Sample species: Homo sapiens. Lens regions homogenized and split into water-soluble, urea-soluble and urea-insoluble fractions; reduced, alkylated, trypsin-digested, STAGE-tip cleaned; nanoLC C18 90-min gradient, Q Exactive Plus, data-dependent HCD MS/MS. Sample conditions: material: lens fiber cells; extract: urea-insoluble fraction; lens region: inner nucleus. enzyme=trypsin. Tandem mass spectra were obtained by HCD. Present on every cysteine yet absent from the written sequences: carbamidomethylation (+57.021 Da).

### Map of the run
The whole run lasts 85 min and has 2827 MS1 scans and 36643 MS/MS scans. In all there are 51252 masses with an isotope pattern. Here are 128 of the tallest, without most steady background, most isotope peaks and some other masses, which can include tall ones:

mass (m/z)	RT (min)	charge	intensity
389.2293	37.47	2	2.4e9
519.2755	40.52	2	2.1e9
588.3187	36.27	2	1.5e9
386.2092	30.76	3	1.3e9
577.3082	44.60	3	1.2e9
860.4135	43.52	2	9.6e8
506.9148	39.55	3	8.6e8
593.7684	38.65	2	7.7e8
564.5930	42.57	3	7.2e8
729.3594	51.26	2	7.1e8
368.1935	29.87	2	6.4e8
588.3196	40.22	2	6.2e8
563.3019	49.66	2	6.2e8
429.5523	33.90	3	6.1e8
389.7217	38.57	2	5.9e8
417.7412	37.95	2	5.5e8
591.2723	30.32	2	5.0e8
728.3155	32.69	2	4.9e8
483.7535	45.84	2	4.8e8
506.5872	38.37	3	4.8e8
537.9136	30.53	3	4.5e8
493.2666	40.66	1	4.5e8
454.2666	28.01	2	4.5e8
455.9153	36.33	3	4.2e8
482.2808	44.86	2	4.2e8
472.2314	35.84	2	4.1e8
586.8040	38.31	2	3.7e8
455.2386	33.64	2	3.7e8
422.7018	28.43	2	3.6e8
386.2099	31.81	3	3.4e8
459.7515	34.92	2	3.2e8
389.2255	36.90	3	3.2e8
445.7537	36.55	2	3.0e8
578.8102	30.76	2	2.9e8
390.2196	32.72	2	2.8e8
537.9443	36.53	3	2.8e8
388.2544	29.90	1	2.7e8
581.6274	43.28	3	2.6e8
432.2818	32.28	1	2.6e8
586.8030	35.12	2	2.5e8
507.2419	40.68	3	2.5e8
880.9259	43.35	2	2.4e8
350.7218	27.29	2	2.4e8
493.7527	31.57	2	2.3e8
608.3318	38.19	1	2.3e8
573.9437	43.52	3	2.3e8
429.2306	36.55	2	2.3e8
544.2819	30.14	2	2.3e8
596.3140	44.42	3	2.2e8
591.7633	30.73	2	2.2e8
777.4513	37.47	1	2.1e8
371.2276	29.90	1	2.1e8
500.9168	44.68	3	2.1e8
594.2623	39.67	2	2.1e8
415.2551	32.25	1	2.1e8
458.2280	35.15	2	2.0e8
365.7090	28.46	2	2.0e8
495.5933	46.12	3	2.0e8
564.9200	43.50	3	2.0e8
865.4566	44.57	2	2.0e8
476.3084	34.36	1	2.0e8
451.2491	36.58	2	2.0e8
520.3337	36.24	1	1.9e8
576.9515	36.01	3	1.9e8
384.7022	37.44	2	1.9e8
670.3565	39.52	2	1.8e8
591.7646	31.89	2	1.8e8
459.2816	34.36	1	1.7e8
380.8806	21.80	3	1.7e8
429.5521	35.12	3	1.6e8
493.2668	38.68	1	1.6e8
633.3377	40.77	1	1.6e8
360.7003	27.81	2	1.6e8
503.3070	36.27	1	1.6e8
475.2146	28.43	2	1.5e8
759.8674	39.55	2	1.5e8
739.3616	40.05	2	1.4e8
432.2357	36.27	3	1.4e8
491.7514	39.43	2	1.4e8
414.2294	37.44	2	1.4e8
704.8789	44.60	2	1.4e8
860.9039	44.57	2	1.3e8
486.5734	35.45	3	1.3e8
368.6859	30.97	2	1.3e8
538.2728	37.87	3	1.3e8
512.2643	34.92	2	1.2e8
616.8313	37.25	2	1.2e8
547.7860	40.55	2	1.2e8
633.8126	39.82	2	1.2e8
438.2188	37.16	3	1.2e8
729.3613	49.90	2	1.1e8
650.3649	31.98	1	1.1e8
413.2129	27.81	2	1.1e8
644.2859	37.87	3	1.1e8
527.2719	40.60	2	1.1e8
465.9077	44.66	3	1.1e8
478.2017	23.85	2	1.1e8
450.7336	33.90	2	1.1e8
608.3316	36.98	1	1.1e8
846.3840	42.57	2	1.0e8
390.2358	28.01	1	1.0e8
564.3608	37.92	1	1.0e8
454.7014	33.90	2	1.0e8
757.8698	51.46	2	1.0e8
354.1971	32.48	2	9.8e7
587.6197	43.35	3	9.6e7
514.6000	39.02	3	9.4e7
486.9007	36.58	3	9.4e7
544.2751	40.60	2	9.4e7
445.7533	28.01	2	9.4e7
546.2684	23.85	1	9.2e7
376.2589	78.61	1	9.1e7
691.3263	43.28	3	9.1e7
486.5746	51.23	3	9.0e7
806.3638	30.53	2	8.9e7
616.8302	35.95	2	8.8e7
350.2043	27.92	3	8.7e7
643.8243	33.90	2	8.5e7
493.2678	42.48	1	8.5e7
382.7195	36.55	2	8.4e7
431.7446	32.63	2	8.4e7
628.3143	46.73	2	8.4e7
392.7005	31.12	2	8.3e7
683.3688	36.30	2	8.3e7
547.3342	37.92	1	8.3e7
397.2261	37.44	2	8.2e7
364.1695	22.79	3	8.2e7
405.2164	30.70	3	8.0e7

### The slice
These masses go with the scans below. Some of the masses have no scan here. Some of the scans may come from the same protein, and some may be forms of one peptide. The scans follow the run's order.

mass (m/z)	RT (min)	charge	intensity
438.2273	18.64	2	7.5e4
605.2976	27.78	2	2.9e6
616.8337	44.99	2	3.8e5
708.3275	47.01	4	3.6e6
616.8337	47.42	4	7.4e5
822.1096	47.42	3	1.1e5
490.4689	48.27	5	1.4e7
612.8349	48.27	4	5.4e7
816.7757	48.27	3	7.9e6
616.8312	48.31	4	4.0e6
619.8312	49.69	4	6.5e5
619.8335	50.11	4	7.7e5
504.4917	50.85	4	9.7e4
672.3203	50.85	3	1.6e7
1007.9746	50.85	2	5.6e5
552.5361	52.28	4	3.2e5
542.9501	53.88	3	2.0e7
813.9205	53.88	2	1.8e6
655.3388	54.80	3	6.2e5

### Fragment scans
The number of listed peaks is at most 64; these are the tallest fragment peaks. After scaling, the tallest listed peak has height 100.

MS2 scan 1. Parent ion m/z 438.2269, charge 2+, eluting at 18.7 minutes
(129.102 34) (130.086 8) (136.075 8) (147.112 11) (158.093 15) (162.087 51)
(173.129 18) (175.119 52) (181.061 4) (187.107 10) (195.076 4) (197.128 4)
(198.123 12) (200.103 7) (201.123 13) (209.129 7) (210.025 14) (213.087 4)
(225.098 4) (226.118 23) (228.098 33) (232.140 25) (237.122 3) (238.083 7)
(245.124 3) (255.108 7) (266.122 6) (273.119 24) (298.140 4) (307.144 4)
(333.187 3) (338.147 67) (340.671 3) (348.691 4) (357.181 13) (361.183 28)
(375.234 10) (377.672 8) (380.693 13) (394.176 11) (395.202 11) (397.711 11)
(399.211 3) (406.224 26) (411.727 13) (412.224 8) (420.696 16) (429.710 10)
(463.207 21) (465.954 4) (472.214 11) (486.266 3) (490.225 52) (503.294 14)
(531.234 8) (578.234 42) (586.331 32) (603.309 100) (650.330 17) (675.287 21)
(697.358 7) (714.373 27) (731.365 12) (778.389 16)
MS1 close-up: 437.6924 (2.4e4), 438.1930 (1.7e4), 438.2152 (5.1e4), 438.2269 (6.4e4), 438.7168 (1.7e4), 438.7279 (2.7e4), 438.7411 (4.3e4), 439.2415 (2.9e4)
Annotation:
- 175.119: y1
- 586.331: y5-CH4SO
- 406.224: precursor-CH4SO²⁺
- 226.118: b2
- 650.330: y5
- 778.389: y6
- 158.093: y1-NH3
- 503.294: y4
- 380.693: y6-H2O²⁺
- 198.123: a2
- 429.710: precursor-NH3²⁺
- 375.234: y3
- 486.266: y4-NH3
Call: PQM[+15.9949]QSLR
Confidence: 0.99

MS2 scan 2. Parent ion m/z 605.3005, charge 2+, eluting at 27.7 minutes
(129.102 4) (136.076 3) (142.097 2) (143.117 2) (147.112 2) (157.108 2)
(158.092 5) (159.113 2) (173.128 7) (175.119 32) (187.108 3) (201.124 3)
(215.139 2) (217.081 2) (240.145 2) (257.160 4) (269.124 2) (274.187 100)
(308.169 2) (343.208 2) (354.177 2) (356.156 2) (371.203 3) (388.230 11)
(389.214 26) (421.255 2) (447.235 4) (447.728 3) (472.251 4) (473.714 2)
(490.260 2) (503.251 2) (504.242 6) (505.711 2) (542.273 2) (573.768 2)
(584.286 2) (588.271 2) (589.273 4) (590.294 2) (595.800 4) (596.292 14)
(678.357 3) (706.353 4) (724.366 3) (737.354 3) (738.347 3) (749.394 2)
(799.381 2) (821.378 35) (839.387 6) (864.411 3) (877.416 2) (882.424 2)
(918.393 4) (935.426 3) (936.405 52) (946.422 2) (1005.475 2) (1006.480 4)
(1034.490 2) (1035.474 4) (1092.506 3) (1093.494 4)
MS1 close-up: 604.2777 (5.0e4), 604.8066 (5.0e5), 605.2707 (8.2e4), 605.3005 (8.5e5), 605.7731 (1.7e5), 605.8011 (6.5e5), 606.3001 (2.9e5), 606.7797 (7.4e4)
Annotation: -
Call: no reliable match

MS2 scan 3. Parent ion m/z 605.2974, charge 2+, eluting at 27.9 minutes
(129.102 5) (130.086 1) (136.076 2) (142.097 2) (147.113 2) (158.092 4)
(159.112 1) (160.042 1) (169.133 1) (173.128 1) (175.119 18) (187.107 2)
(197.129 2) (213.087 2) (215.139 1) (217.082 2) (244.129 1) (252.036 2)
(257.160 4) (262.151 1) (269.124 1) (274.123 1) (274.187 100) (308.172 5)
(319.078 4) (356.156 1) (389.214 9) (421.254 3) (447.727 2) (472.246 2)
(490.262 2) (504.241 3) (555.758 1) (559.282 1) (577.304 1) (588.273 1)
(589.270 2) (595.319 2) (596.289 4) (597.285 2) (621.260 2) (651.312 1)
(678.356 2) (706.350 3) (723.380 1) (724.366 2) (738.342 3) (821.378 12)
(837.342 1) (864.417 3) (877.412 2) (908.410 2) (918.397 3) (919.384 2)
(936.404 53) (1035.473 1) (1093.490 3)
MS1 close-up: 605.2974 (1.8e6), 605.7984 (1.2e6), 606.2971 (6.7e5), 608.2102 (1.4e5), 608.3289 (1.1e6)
Annotation: -
Call: unassigned

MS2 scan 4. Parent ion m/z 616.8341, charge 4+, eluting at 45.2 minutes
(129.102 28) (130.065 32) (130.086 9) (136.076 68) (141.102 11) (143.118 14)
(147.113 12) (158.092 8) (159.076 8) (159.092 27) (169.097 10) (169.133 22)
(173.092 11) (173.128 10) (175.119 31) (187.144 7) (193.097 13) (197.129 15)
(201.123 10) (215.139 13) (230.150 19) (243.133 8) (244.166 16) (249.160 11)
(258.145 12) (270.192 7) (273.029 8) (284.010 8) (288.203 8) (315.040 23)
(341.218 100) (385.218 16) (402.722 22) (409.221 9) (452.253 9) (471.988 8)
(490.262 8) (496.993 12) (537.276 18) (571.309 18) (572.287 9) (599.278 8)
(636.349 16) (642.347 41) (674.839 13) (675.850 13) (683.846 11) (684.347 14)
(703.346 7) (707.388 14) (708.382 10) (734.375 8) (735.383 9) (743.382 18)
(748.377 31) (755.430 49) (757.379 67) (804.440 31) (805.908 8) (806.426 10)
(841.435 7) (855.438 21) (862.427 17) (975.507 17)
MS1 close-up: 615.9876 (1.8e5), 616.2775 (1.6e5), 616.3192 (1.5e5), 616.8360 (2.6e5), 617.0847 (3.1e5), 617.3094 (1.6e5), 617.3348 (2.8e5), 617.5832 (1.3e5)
Annotation:
- 341.218: y3
- 757.379: b12²⁺
- 755.430: y7
- 642.347: y6
- 748.377: b12-H2O²⁺
- 129.102: y1-H2O
- 159.092: imm W
- 855.438: b14²⁺
- 571.309: y5
- 385.218: b3
- 244.166: y2
- 684.347: b11²⁺+i
- 674.839: b11-H2O²⁺
- 147.113: y1
- 683.846: b11²⁺
- 130.086: y1-NH3
- 452.253: y4-H2O
- 805.908: b13²⁺
- 270.192: b2
Call: LRDKQWH[+15.9949]LEGSFPVLATEPPK
Confidence: 0.35
Alternative assignments: LRDKQW[+15.9949]HLEGSFPVLATEPPK, 0.30
The peaks do not settle the modification site.

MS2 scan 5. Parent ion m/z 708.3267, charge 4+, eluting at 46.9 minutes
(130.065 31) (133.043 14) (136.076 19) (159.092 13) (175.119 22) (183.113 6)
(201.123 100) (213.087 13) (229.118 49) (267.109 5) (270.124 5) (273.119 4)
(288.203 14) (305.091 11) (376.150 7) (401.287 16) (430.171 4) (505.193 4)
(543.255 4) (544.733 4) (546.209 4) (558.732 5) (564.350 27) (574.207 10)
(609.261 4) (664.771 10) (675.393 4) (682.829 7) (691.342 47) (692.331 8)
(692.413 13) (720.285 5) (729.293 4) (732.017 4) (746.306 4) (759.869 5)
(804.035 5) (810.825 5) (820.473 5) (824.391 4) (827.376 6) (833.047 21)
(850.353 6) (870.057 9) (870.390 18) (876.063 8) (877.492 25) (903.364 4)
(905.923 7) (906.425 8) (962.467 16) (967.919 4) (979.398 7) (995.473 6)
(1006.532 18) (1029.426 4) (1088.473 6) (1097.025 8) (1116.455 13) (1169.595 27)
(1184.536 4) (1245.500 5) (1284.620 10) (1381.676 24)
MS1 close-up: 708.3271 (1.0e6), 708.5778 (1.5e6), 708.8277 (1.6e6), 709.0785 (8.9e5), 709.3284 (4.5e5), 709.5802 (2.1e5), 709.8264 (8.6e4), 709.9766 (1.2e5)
Annotation: -
Call: no confident match

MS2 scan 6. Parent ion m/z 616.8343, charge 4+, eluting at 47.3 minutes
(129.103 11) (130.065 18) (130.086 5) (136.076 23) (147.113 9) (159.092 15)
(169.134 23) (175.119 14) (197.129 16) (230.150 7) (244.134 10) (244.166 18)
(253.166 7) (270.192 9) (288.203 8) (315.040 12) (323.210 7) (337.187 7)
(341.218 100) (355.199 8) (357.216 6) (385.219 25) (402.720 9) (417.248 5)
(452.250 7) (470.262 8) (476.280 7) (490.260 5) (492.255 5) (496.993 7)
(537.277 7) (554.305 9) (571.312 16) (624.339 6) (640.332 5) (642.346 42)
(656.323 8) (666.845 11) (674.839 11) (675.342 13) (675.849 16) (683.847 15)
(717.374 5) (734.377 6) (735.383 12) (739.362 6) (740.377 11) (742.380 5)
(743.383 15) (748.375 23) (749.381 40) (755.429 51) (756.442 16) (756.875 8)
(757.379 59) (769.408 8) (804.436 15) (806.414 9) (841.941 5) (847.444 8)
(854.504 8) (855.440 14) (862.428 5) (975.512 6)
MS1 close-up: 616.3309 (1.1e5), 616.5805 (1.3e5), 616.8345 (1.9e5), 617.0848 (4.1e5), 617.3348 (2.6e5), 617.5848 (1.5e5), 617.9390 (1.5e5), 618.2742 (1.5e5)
Annotation: -
Call: no peptide assigned

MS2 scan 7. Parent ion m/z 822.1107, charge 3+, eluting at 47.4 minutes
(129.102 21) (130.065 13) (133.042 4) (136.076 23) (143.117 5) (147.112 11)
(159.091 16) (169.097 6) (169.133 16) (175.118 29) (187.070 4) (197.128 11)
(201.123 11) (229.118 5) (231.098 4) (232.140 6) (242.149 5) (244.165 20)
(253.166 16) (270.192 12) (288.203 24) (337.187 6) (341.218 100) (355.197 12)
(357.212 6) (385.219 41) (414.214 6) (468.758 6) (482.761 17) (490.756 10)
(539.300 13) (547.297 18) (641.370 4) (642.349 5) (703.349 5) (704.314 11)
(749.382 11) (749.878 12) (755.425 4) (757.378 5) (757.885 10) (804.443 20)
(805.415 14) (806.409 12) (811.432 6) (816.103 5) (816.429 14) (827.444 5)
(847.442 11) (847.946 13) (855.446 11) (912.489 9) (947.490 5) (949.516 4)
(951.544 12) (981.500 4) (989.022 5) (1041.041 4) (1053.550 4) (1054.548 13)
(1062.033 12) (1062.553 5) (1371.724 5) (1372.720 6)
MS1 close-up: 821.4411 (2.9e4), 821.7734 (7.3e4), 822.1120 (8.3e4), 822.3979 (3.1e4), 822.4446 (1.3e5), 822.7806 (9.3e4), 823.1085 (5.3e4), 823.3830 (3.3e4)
Annotation:
- 341.218: y3
- 385.219: b3
- 129.102: y1-H2O
- 244.165: y2
- 547.297: b8²⁺
- 159.091: imm W
- 169.133: internal PV-CO
- 253.166: b2-NH3
- 816.429: precursor-NH3³⁺
- 270.192: b2
- 951.544: y9
- 855.446: b14²⁺
- 197.128: internal PV
- 147.112: y1
- 490.756: b7²⁺
- 811.432: y15²⁺
- 1372.720: y13+i
- 947.490: b16²⁺
- 1371.724: y13
- 816.103: precursor-H2O³⁺
- 642.349: y6
- 989.022: b17-H2O²⁺
- 1062.553: b18²⁺
- 757.378: b12²⁺
- 1053.550: b18-H2O²⁺
- 231.098: internal TE
- 755.425: y7
- 641.370: b5
- 187.070: internal EG
Call: LRDKQW[+15.9949]HLEGSFPVLATEPPK
Confidence: 0.40
Alternative assignments: LRDKQWH[+15.9949]LEGSFPVLATEPPK, 0.30
The peaks do not settle the modification site.

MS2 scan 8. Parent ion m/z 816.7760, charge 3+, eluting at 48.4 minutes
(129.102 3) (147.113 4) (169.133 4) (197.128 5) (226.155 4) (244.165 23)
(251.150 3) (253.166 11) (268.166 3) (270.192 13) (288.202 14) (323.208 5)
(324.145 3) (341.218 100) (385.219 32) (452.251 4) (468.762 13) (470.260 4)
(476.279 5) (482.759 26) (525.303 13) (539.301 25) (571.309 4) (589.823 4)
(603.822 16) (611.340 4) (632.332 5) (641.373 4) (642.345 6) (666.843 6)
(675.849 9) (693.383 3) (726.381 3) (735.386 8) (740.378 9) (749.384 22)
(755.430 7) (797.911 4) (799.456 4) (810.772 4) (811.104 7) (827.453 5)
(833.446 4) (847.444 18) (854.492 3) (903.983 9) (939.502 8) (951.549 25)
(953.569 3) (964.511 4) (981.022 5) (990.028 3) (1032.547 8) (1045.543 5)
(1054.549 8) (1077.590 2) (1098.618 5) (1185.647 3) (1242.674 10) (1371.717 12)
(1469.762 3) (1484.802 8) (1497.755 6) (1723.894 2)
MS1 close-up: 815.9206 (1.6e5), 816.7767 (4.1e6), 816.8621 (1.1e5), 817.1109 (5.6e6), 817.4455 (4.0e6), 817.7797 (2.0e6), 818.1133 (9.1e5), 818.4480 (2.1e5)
Annotation:
- 341.218: y3
- 385.219: b3
- 482.759: b7²⁺
- 951.549: y9
- 539.301: b8²⁺
- 244.165: y2
- 749.384: b12²⁺
- 847.444: b14²⁺
- 603.822: b9²⁺
- 270.192: b2
- 1371.717: y13
- 253.166: b2-NH3
- 1242.674: y12
- 740.378: b12-H2O²⁺
- 675.849: b11²⁺
- 903.983: b15²⁺
- 939.502: b16²⁺
- 1054.549: b18²⁺
- 1032.547: y18²⁺
- 1484.802: y14
- 811.104: precursor-NH3³⁺
- 755.430: y7
- 1497.755: b12
- 666.843: b11-H2O²⁺
- 642.345: y6
- 981.022: b17-H2O²⁺
- 197.128: internal PV
- 323.208: y3-H2O
- 827.453: b6
- 1098.618: y10
- 632.332: b10²⁺
- 476.279: y9²⁺
- 1045.543: b18-H2O²⁺
- 571.309: y5
- 964.511: b7
- 797.911: b13²⁺
- 452.251: y4-H2O
- 810.772: precursor-H2O³⁺
- 147.113: y1
- 641.373: b5
- 470.260: y4
- 169.133: internal PV-CO
- 611.340: internal PVLATE
- 226.155: y2-H2O
- 799.456: a6
- 1185.647: y11
- 854.492: y8
- 251.150: internal HL
- 990.028: b17²⁺
- 324.145: internal WH
- 129.102: y1-H2O
- 1469.762: a12
- 1077.590: b8
Call: LRDKQWHLEGSFPVLATEPPK
Confidence: 0.99

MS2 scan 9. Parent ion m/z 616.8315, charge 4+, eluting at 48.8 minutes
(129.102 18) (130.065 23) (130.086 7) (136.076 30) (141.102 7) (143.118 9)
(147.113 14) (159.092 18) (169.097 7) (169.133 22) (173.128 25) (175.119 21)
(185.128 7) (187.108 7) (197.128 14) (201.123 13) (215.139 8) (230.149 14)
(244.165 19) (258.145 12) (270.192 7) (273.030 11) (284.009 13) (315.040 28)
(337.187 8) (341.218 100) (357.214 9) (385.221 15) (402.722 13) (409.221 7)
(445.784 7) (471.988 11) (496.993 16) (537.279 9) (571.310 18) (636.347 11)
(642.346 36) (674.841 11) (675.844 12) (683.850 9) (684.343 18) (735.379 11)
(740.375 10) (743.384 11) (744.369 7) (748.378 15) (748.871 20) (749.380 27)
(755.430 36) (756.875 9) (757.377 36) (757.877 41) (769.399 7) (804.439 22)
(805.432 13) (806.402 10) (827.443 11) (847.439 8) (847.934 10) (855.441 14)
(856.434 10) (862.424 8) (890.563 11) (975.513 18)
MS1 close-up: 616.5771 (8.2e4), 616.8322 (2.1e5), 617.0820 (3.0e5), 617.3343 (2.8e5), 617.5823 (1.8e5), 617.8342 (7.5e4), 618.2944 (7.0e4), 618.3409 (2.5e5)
Annotation:
- 341.218: y3
- 757.877: b12²⁺+i
- 755.430: y7
- 757.377: b12²⁺
- 642.346: y6
- 748.871: b12-NH3²⁺
- 244.165: y2
- 129.102: y1-H2O
- 571.310: y5
- 159.092: imm W
- 748.378: b12-H2O²⁺
- 385.221: b3
- 855.441: b14²⁺
- 147.113: y1
- 674.841: b11-H2O²⁺
- 683.850: b11²⁺
- 130.086: y1-NH3
- 270.192: b2
Call: LRDKQWH[+15.9949]LEGSFPVLATEPPK
Confidence: 0.35
Alternative assignments: LRDKQWHLEGSFP[+15.9949]VLATEPPK, 0.20; LRDKQW[+15.9949]HLEGSFPVLATEPPK, 0.10
The peaks do not settle the modification site.

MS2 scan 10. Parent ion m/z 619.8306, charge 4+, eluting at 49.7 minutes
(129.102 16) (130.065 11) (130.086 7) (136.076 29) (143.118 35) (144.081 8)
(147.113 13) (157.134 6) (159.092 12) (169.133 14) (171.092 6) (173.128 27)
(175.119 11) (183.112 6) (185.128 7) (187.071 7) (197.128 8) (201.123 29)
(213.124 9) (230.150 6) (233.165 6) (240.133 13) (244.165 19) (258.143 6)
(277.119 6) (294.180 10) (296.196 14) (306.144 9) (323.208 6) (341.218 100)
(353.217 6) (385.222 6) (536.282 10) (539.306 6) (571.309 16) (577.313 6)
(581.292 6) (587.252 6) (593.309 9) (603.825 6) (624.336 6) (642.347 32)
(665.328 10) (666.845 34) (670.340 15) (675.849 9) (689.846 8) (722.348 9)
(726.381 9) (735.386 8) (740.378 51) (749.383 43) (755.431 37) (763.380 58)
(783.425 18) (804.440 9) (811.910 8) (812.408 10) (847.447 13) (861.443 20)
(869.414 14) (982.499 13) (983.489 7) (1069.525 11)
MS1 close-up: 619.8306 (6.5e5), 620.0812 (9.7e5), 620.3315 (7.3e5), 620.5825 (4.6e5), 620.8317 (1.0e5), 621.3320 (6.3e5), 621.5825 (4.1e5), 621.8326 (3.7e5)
Against scan 8, this peptide measures about 27.99 Da heavier. The peaks in common include scan 8's b8²⁺, b9²⁺, y1, y2, y3, y5, y6 and y7. Moved by the same mass, divided by the ion's charge: that scan's b11²⁺ to 689.846, b12²⁺ to 763.380, b13²⁺ to 811.910, b14²⁺ to 861.443.
Annotation:
- 341.218: y3
- 763.380: b12²⁺
- 755.431: y7
- 642.347: y6
- 861.443: b14²⁺
- 244.165: y2
- 129.102: y1-H2O
- 571.309: y5
- 147.113: y1
- 982.499: y17²⁺
- 159.092: imm W
- 812.408: b13²⁺+i
- 689.846: b11²⁺
- 811.910: b13²⁺
- 130.086: y1-NH3
- 603.825: b9²⁺
- 323.208: y3-H2O
- 385.222: b3
- 539.306: b8²⁺
Call: LRDKQWHLEGS[+27.9949]FPVLATEPPK
Confidence: 0.80

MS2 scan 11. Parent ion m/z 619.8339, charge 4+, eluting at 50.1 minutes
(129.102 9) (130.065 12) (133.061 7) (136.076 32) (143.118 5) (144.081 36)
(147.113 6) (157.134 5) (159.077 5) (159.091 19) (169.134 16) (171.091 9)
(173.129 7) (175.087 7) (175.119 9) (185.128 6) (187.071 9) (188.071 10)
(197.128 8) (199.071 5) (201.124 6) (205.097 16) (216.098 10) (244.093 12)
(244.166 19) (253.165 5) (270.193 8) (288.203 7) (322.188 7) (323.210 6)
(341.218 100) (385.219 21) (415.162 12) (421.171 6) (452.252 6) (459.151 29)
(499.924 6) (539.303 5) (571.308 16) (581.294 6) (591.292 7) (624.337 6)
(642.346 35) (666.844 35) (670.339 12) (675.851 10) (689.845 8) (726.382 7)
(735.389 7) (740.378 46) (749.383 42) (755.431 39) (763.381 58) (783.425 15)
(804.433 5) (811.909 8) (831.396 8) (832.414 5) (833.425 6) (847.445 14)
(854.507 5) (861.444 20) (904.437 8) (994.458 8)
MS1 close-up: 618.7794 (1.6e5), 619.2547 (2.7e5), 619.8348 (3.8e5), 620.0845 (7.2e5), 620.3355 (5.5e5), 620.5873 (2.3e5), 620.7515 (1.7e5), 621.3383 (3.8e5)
Against scan 8, this peptide measures about 28.00 Da heavier. Shared peaks include that scan's b3, b8²⁺, y1, y2, y3, y5, y6 and y7. Moved by the same mass, divided by the ion's charge: that scan's b11²⁺ to 689.845, b12²⁺ to 763.381, b13²⁺ to 811.909, b14²⁺ to 861.444.
Annotation:
- 341.218: y3
- 763.381: b12²⁺
- 755.431: y7
- 642.346: y6
- 385.219: b3
- 861.444: b14²⁺
- 159.091: imm W
- 244.166: y2
- 571.308: y5
- 169.134: internal PV-CO
- 129.102: y1-H2O
- 187.071: internal EG
- 811.909: b13²⁺
- 689.845: b11²⁺
- 270.193: b2
- 197.128: internal PV
- 147.113: y1
- 452.252: y4-H2O
- 323.210: y3-H2O
- 185.128: internal LA
- 253.165: b2-NH3
- 159.077: internal EG-CO
- 539.303: b8²⁺
- 157.134: internal LA-CO
Call: LRDKQWHLEGS[+27.9949]FPVLATEPPK
Confidence: 0.80

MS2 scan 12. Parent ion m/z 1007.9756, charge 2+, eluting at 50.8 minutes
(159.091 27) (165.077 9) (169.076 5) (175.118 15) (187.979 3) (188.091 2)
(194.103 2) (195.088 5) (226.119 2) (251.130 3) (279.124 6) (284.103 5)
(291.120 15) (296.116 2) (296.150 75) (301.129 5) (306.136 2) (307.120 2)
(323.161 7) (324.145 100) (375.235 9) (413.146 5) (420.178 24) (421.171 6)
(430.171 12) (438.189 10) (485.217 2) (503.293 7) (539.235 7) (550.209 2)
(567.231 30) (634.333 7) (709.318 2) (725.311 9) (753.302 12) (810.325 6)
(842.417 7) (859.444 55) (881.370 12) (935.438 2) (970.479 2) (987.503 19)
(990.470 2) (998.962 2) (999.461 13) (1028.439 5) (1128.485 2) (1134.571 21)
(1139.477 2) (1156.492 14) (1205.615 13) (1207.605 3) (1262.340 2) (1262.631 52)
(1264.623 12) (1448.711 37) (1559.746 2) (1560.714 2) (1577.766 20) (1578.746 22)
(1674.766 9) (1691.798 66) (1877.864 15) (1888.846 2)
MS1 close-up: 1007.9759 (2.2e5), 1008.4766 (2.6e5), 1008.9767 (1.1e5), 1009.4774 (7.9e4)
Relative to scan 1, the neutral mass is about 1139.50 Da heavier. Recurring here: scan 1's y1, y3 and y4.
Annotation:
- 324.145: b2
- 296.150: a2
- 1691.798: y14
- 859.444: y7
- 1262.631: y11
- 1448.711: y12
- 567.231: b4
- 159.091: imm W
- 420.178: b3-H2O
- 1134.571: y9
- 1577.766: y13
- 987.503: y8
- 175.118: y1
- 1877.864: y15
- 1156.492: b9
- 999.461: precursor-NH3²⁺
- 1205.615: y10
- 881.370: b7
- 430.171: internal WNE
- 753.302: b5
- 438.189: b3
- 1674.766: y14-NH3
- 375.235: y3
- 725.311: a5
- 842.417: y7-NH3
- 503.293: y4
- 634.333: y5
- 539.235: a4
- 810.325: b6
- 1028.439: b8
- 301.129: internal WN
- 226.119: internal QP
- 970.479: y8-NH3
- 550.209: b4-NH3
- 1139.477: b9-NH3
- 1560.714: y13-NH3
- 1559.746: y13-H2O
- 485.217: internal QPQM
- 998.962: precursor-H2O²⁺
- 306.136: b2-H2O
Call: HWNEWGAFQPQMQSLR
Confidence: 0.99

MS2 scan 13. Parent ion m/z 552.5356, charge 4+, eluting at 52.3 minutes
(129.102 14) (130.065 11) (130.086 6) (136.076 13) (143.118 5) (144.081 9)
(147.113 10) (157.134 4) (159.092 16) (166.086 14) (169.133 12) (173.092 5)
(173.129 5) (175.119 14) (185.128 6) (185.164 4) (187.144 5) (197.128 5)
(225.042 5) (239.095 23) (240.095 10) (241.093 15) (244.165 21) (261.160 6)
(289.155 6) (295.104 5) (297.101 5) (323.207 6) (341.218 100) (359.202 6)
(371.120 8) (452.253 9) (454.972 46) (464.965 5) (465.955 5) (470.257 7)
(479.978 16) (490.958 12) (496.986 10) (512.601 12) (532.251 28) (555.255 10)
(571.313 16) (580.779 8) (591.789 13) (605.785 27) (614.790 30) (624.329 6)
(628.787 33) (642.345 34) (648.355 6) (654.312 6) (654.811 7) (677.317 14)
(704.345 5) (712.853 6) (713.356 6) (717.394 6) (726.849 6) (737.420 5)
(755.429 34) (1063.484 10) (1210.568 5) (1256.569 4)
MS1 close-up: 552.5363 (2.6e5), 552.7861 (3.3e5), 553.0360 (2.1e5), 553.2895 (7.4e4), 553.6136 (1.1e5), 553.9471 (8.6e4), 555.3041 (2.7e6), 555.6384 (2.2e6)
Against scan 8, this peptide measures about 241.19 Da lighter. The peaks in common include that scan's y1, y2, y3, y4, y5, y6 and y7. Shifted by that mass, divided by the ion's charge: scan 8's b11²⁺ to 555.255 (b9²⁺ here), b12 to 1256.569 (b10 here), b12²⁺ to 628.787 (b10²⁺ here), b13²⁺ to 677.317 (b11²⁺ here), b14²⁺ to 726.849 (b12²⁺ here).
Annotation:
- 341.218: y3
- 755.429: y7
- 642.345: y6
- 628.787: b10²⁺
- 244.165: y2
- 571.313: y5
- 159.092: imm W
- 129.102: y1-H2O
- 677.317: b11²⁺
- 169.133: internal PV-CO
- 555.255: b9²⁺
- 147.113: y1
- 452.253: y4-H2O
- 470.257: y4
- 624.329: y6-H2O
- 726.849: b12²⁺
- 185.128: internal LA
- 130.086: y1-NH3
- 323.207: y3-H2O
- 737.420: y7-H2O
- 197.128: internal PV
- 173.092: internal AT
- 1256.569: b10
- 157.134: internal LA-CO
Call: DKQWHLEGS[+27.9949]FPVLATEPPK
Confidence: 0.75

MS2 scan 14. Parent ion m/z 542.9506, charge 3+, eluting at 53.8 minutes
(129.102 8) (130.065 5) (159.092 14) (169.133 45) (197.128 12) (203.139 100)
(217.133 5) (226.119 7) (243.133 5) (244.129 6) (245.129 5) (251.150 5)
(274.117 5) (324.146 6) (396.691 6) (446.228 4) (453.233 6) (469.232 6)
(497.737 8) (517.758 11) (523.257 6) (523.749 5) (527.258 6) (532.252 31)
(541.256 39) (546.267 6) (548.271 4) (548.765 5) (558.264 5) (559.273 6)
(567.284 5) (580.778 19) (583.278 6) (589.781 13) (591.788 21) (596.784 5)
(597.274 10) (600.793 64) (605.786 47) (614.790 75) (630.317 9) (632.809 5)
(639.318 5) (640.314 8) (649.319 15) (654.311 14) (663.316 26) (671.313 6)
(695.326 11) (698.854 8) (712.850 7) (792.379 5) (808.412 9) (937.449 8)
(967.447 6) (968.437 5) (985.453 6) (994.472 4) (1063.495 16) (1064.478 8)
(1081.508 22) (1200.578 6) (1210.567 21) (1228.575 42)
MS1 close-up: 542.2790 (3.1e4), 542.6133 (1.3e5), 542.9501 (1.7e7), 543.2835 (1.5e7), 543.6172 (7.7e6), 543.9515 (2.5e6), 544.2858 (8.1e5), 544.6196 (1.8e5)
Annotation:
- 203.139: y2
- 614.790: b10²⁺
- 605.786: b10-H2O²⁺
- 169.133: internal PV-CO
- 1228.575: b10
- 541.256: b9²⁺
- 532.252: b9-H2O²⁺
- 663.316: b11²⁺
- 1081.508: b9
- 1210.567: b10-H2O
- 1063.495: b9-H2O
- 654.311: b11-H2O²⁺
- 159.092: imm W
- 197.128: internal PV
- 695.326: b5
- 808.412: b6
- 937.449: b7
- 1064.478: b9-NH3
- 497.737: b8²⁺
- 226.119: b2-H2O
- 712.850: b12²⁺
- 469.232: b7²⁺
- 324.146: internal WH
- 1200.578: a10
- 244.129: b2
- 558.264: b4
- 217.133: internal FP-CO
- 245.129: internal FP
- 243.133: internal LE
- 251.150: internal HL
- 994.472: b8
Call: DKQWHLEGSFPVLA
Confidence: 0.99

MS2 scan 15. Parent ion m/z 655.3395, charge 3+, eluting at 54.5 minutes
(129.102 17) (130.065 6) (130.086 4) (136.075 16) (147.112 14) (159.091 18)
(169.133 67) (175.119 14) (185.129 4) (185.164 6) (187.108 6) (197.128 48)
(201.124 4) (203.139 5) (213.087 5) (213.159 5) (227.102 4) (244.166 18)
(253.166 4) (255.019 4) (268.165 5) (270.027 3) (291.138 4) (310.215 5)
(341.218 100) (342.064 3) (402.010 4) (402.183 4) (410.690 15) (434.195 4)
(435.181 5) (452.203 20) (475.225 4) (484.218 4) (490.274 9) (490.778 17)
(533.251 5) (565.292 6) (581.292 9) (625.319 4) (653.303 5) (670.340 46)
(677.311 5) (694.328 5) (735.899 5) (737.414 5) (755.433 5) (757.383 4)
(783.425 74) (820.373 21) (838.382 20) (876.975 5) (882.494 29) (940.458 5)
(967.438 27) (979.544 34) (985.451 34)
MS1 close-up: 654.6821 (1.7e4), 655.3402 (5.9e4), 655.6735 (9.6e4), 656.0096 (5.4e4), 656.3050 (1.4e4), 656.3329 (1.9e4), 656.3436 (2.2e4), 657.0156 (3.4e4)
Relative to scan 8, this peptide measures about 484.31 Da lighter. Shared peaks include that scan's y1, y2 and y3.
Annotation:
- 341.218: y3
- 783.425: y7
- 169.133: internal PV-CO
- 197.128: internal PV
- 670.340: y6
- 985.451: b8
- 979.544: y9
- 882.494: y8
- 967.438: b8-H2O
- 820.373: b7-H2O
- 838.382: b7
- 452.203: b3
- 244.166: y2
- 159.091: imm W
- 129.102: y1-H2O
- 410.690: b7-H2O²⁺
- 147.112: y1
- 581.292: y5-H2O
- 490.274: y9²⁺
- 565.292: b4
- 185.164: internal VL-CO
- 435.181: b3-NH3
- 213.159: internal VL
- 694.328: b5
- 677.311: b5-NH3
- 434.195: b3-H2O
- 484.218: b8-H2O²⁺
- 130.086: y1-NH3
- 185.129: internal LA
- 227.102: internal EP
Call: QWHLEGSFPVLAT[+27.9949]EPPK
Confidence: 0.85

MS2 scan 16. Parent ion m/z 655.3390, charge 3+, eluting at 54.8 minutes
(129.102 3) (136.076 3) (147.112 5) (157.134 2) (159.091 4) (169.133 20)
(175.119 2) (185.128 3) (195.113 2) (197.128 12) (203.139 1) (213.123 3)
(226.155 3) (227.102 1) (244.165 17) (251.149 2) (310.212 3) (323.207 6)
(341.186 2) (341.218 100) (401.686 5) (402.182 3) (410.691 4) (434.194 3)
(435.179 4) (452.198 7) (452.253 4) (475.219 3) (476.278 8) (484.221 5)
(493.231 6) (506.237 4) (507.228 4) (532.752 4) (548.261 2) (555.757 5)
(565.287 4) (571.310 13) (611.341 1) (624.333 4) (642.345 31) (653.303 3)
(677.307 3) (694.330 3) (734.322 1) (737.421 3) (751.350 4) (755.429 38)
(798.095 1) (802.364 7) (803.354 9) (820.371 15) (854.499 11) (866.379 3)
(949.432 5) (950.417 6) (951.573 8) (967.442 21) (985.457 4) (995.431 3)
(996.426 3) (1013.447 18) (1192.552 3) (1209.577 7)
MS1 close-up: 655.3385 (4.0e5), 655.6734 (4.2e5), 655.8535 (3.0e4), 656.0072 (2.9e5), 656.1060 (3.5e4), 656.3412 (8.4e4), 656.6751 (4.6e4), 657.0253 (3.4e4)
The same precursor as scan 15 and at about the same time. A modification may sit on another residue here, which would move the fragments between the two sites. Shared peaks include that scan's b4, b5, y1, y2 and y3.
Annotation:
- 341.218: y3
- 755.429: y7
- 642.345: y6
- 169.133: internal PV-CO
- 1013.447: b8
- 244.165: y2
- 571.310: y5
- 197.128: internal PV
- 854.499: y8
- 476.278: y9²⁺
- 1209.577: b10
- 323.207: y3-H2O
- 555.757: b9²⁺
- 147.112: y1
- 159.091: imm W
- 507.228: b8²⁺
- 435.179: b3-NH3
- 452.253: y4-H2O
- 985.457: a8
- 624.333: y6-H2O
- 565.287: b4
- 751.350: b6
- 694.330: b5
- 996.426: b8-NH3
- 866.379: b7
- 129.102: y1-H2O
- 677.307: b5-NH3
- 185.128: internal LA
- 226.155: y2-H2O
- 310.212: internal PVL
- 995.431: b8-H2O
- 737.421: y7-H2O
- 1192.552: b10-NH3
- 434.194: b3-H2O
- 157.134: internal LA-CO
- 251.149: internal HL
- 548.261: b4-NH3
- 195.113: internal PP
- 734.322: b6-NH3
- 611.341: internal PVLATE
- 227.102: internal EP
Call: QWHLEGS[+27.9949]FPVLATEPPK
Confidence: 0.90

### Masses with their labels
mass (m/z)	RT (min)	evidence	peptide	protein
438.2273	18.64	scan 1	PQM[+15.9949]QSLR	CRYBB1
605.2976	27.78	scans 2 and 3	unassigned	-
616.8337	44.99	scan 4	LRDKQWH[+15.9949]LEGSFPVLATEPPK (only a guess)	CRYBB1, if the peptide is right
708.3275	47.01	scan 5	unassigned	-
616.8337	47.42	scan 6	unassigned	-
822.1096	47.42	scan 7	LRDKQW[+15.9949]HLEGSFPVLATEPPK (only a guess)	CRYBB1, if the peptide is right
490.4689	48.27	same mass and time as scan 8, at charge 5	LRDKQWHLEGSFPVLATEPPK	CRYBB1
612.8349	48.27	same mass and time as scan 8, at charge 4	LRDKQWHLEGSFPVLATEPPK	CRYBB1
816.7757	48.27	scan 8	LRDKQWHLEGSFPVLATEPPK	CRYBB1
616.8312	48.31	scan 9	LRDKQWH[+15.9949]LEGSFPVLATEPPK (only a guess)	CRYBB1, if the peptide is right
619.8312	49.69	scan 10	LRDKQWHLEGS[+27.9949]FPVLATEPPK (uncertain)	CRYBB1, if the peptide is right
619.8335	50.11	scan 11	LRDKQWHLEGS[+27.9949]FPVLATEPPK (uncertain)	CRYBB1, if the peptide is right
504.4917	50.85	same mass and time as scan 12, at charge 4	HWNEWGAFQPQMQSLR	CRYBB1
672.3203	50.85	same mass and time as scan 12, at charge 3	HWNEWGAFQPQMQSLR	CRYBB1
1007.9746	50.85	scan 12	HWNEWGAFQPQMQSLR	CRYBB1
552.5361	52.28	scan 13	DKQWHLEGS[+27.9949]FPVLATEPPK (uncertain)	CRYBB1, if the peptide is right
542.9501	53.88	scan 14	DKQWHLEGSFPVLA	CRYBB1
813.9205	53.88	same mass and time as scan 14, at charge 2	DKQWHLEGSFPVLA	CRYBB1
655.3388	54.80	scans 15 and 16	QWHLEGS[+27.9949]FPVLATEPPK	CRYBB1

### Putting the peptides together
- Scans 1, 8, 12, 14, 15 and 16: 5 peptides of Beta-crystallin B1 (CRYBB1, P53674). These scans cover residues 215-230 and 232-252 of its 252 residues. Scans 4, 7, 9, 10, 11 and 13 may belong here too.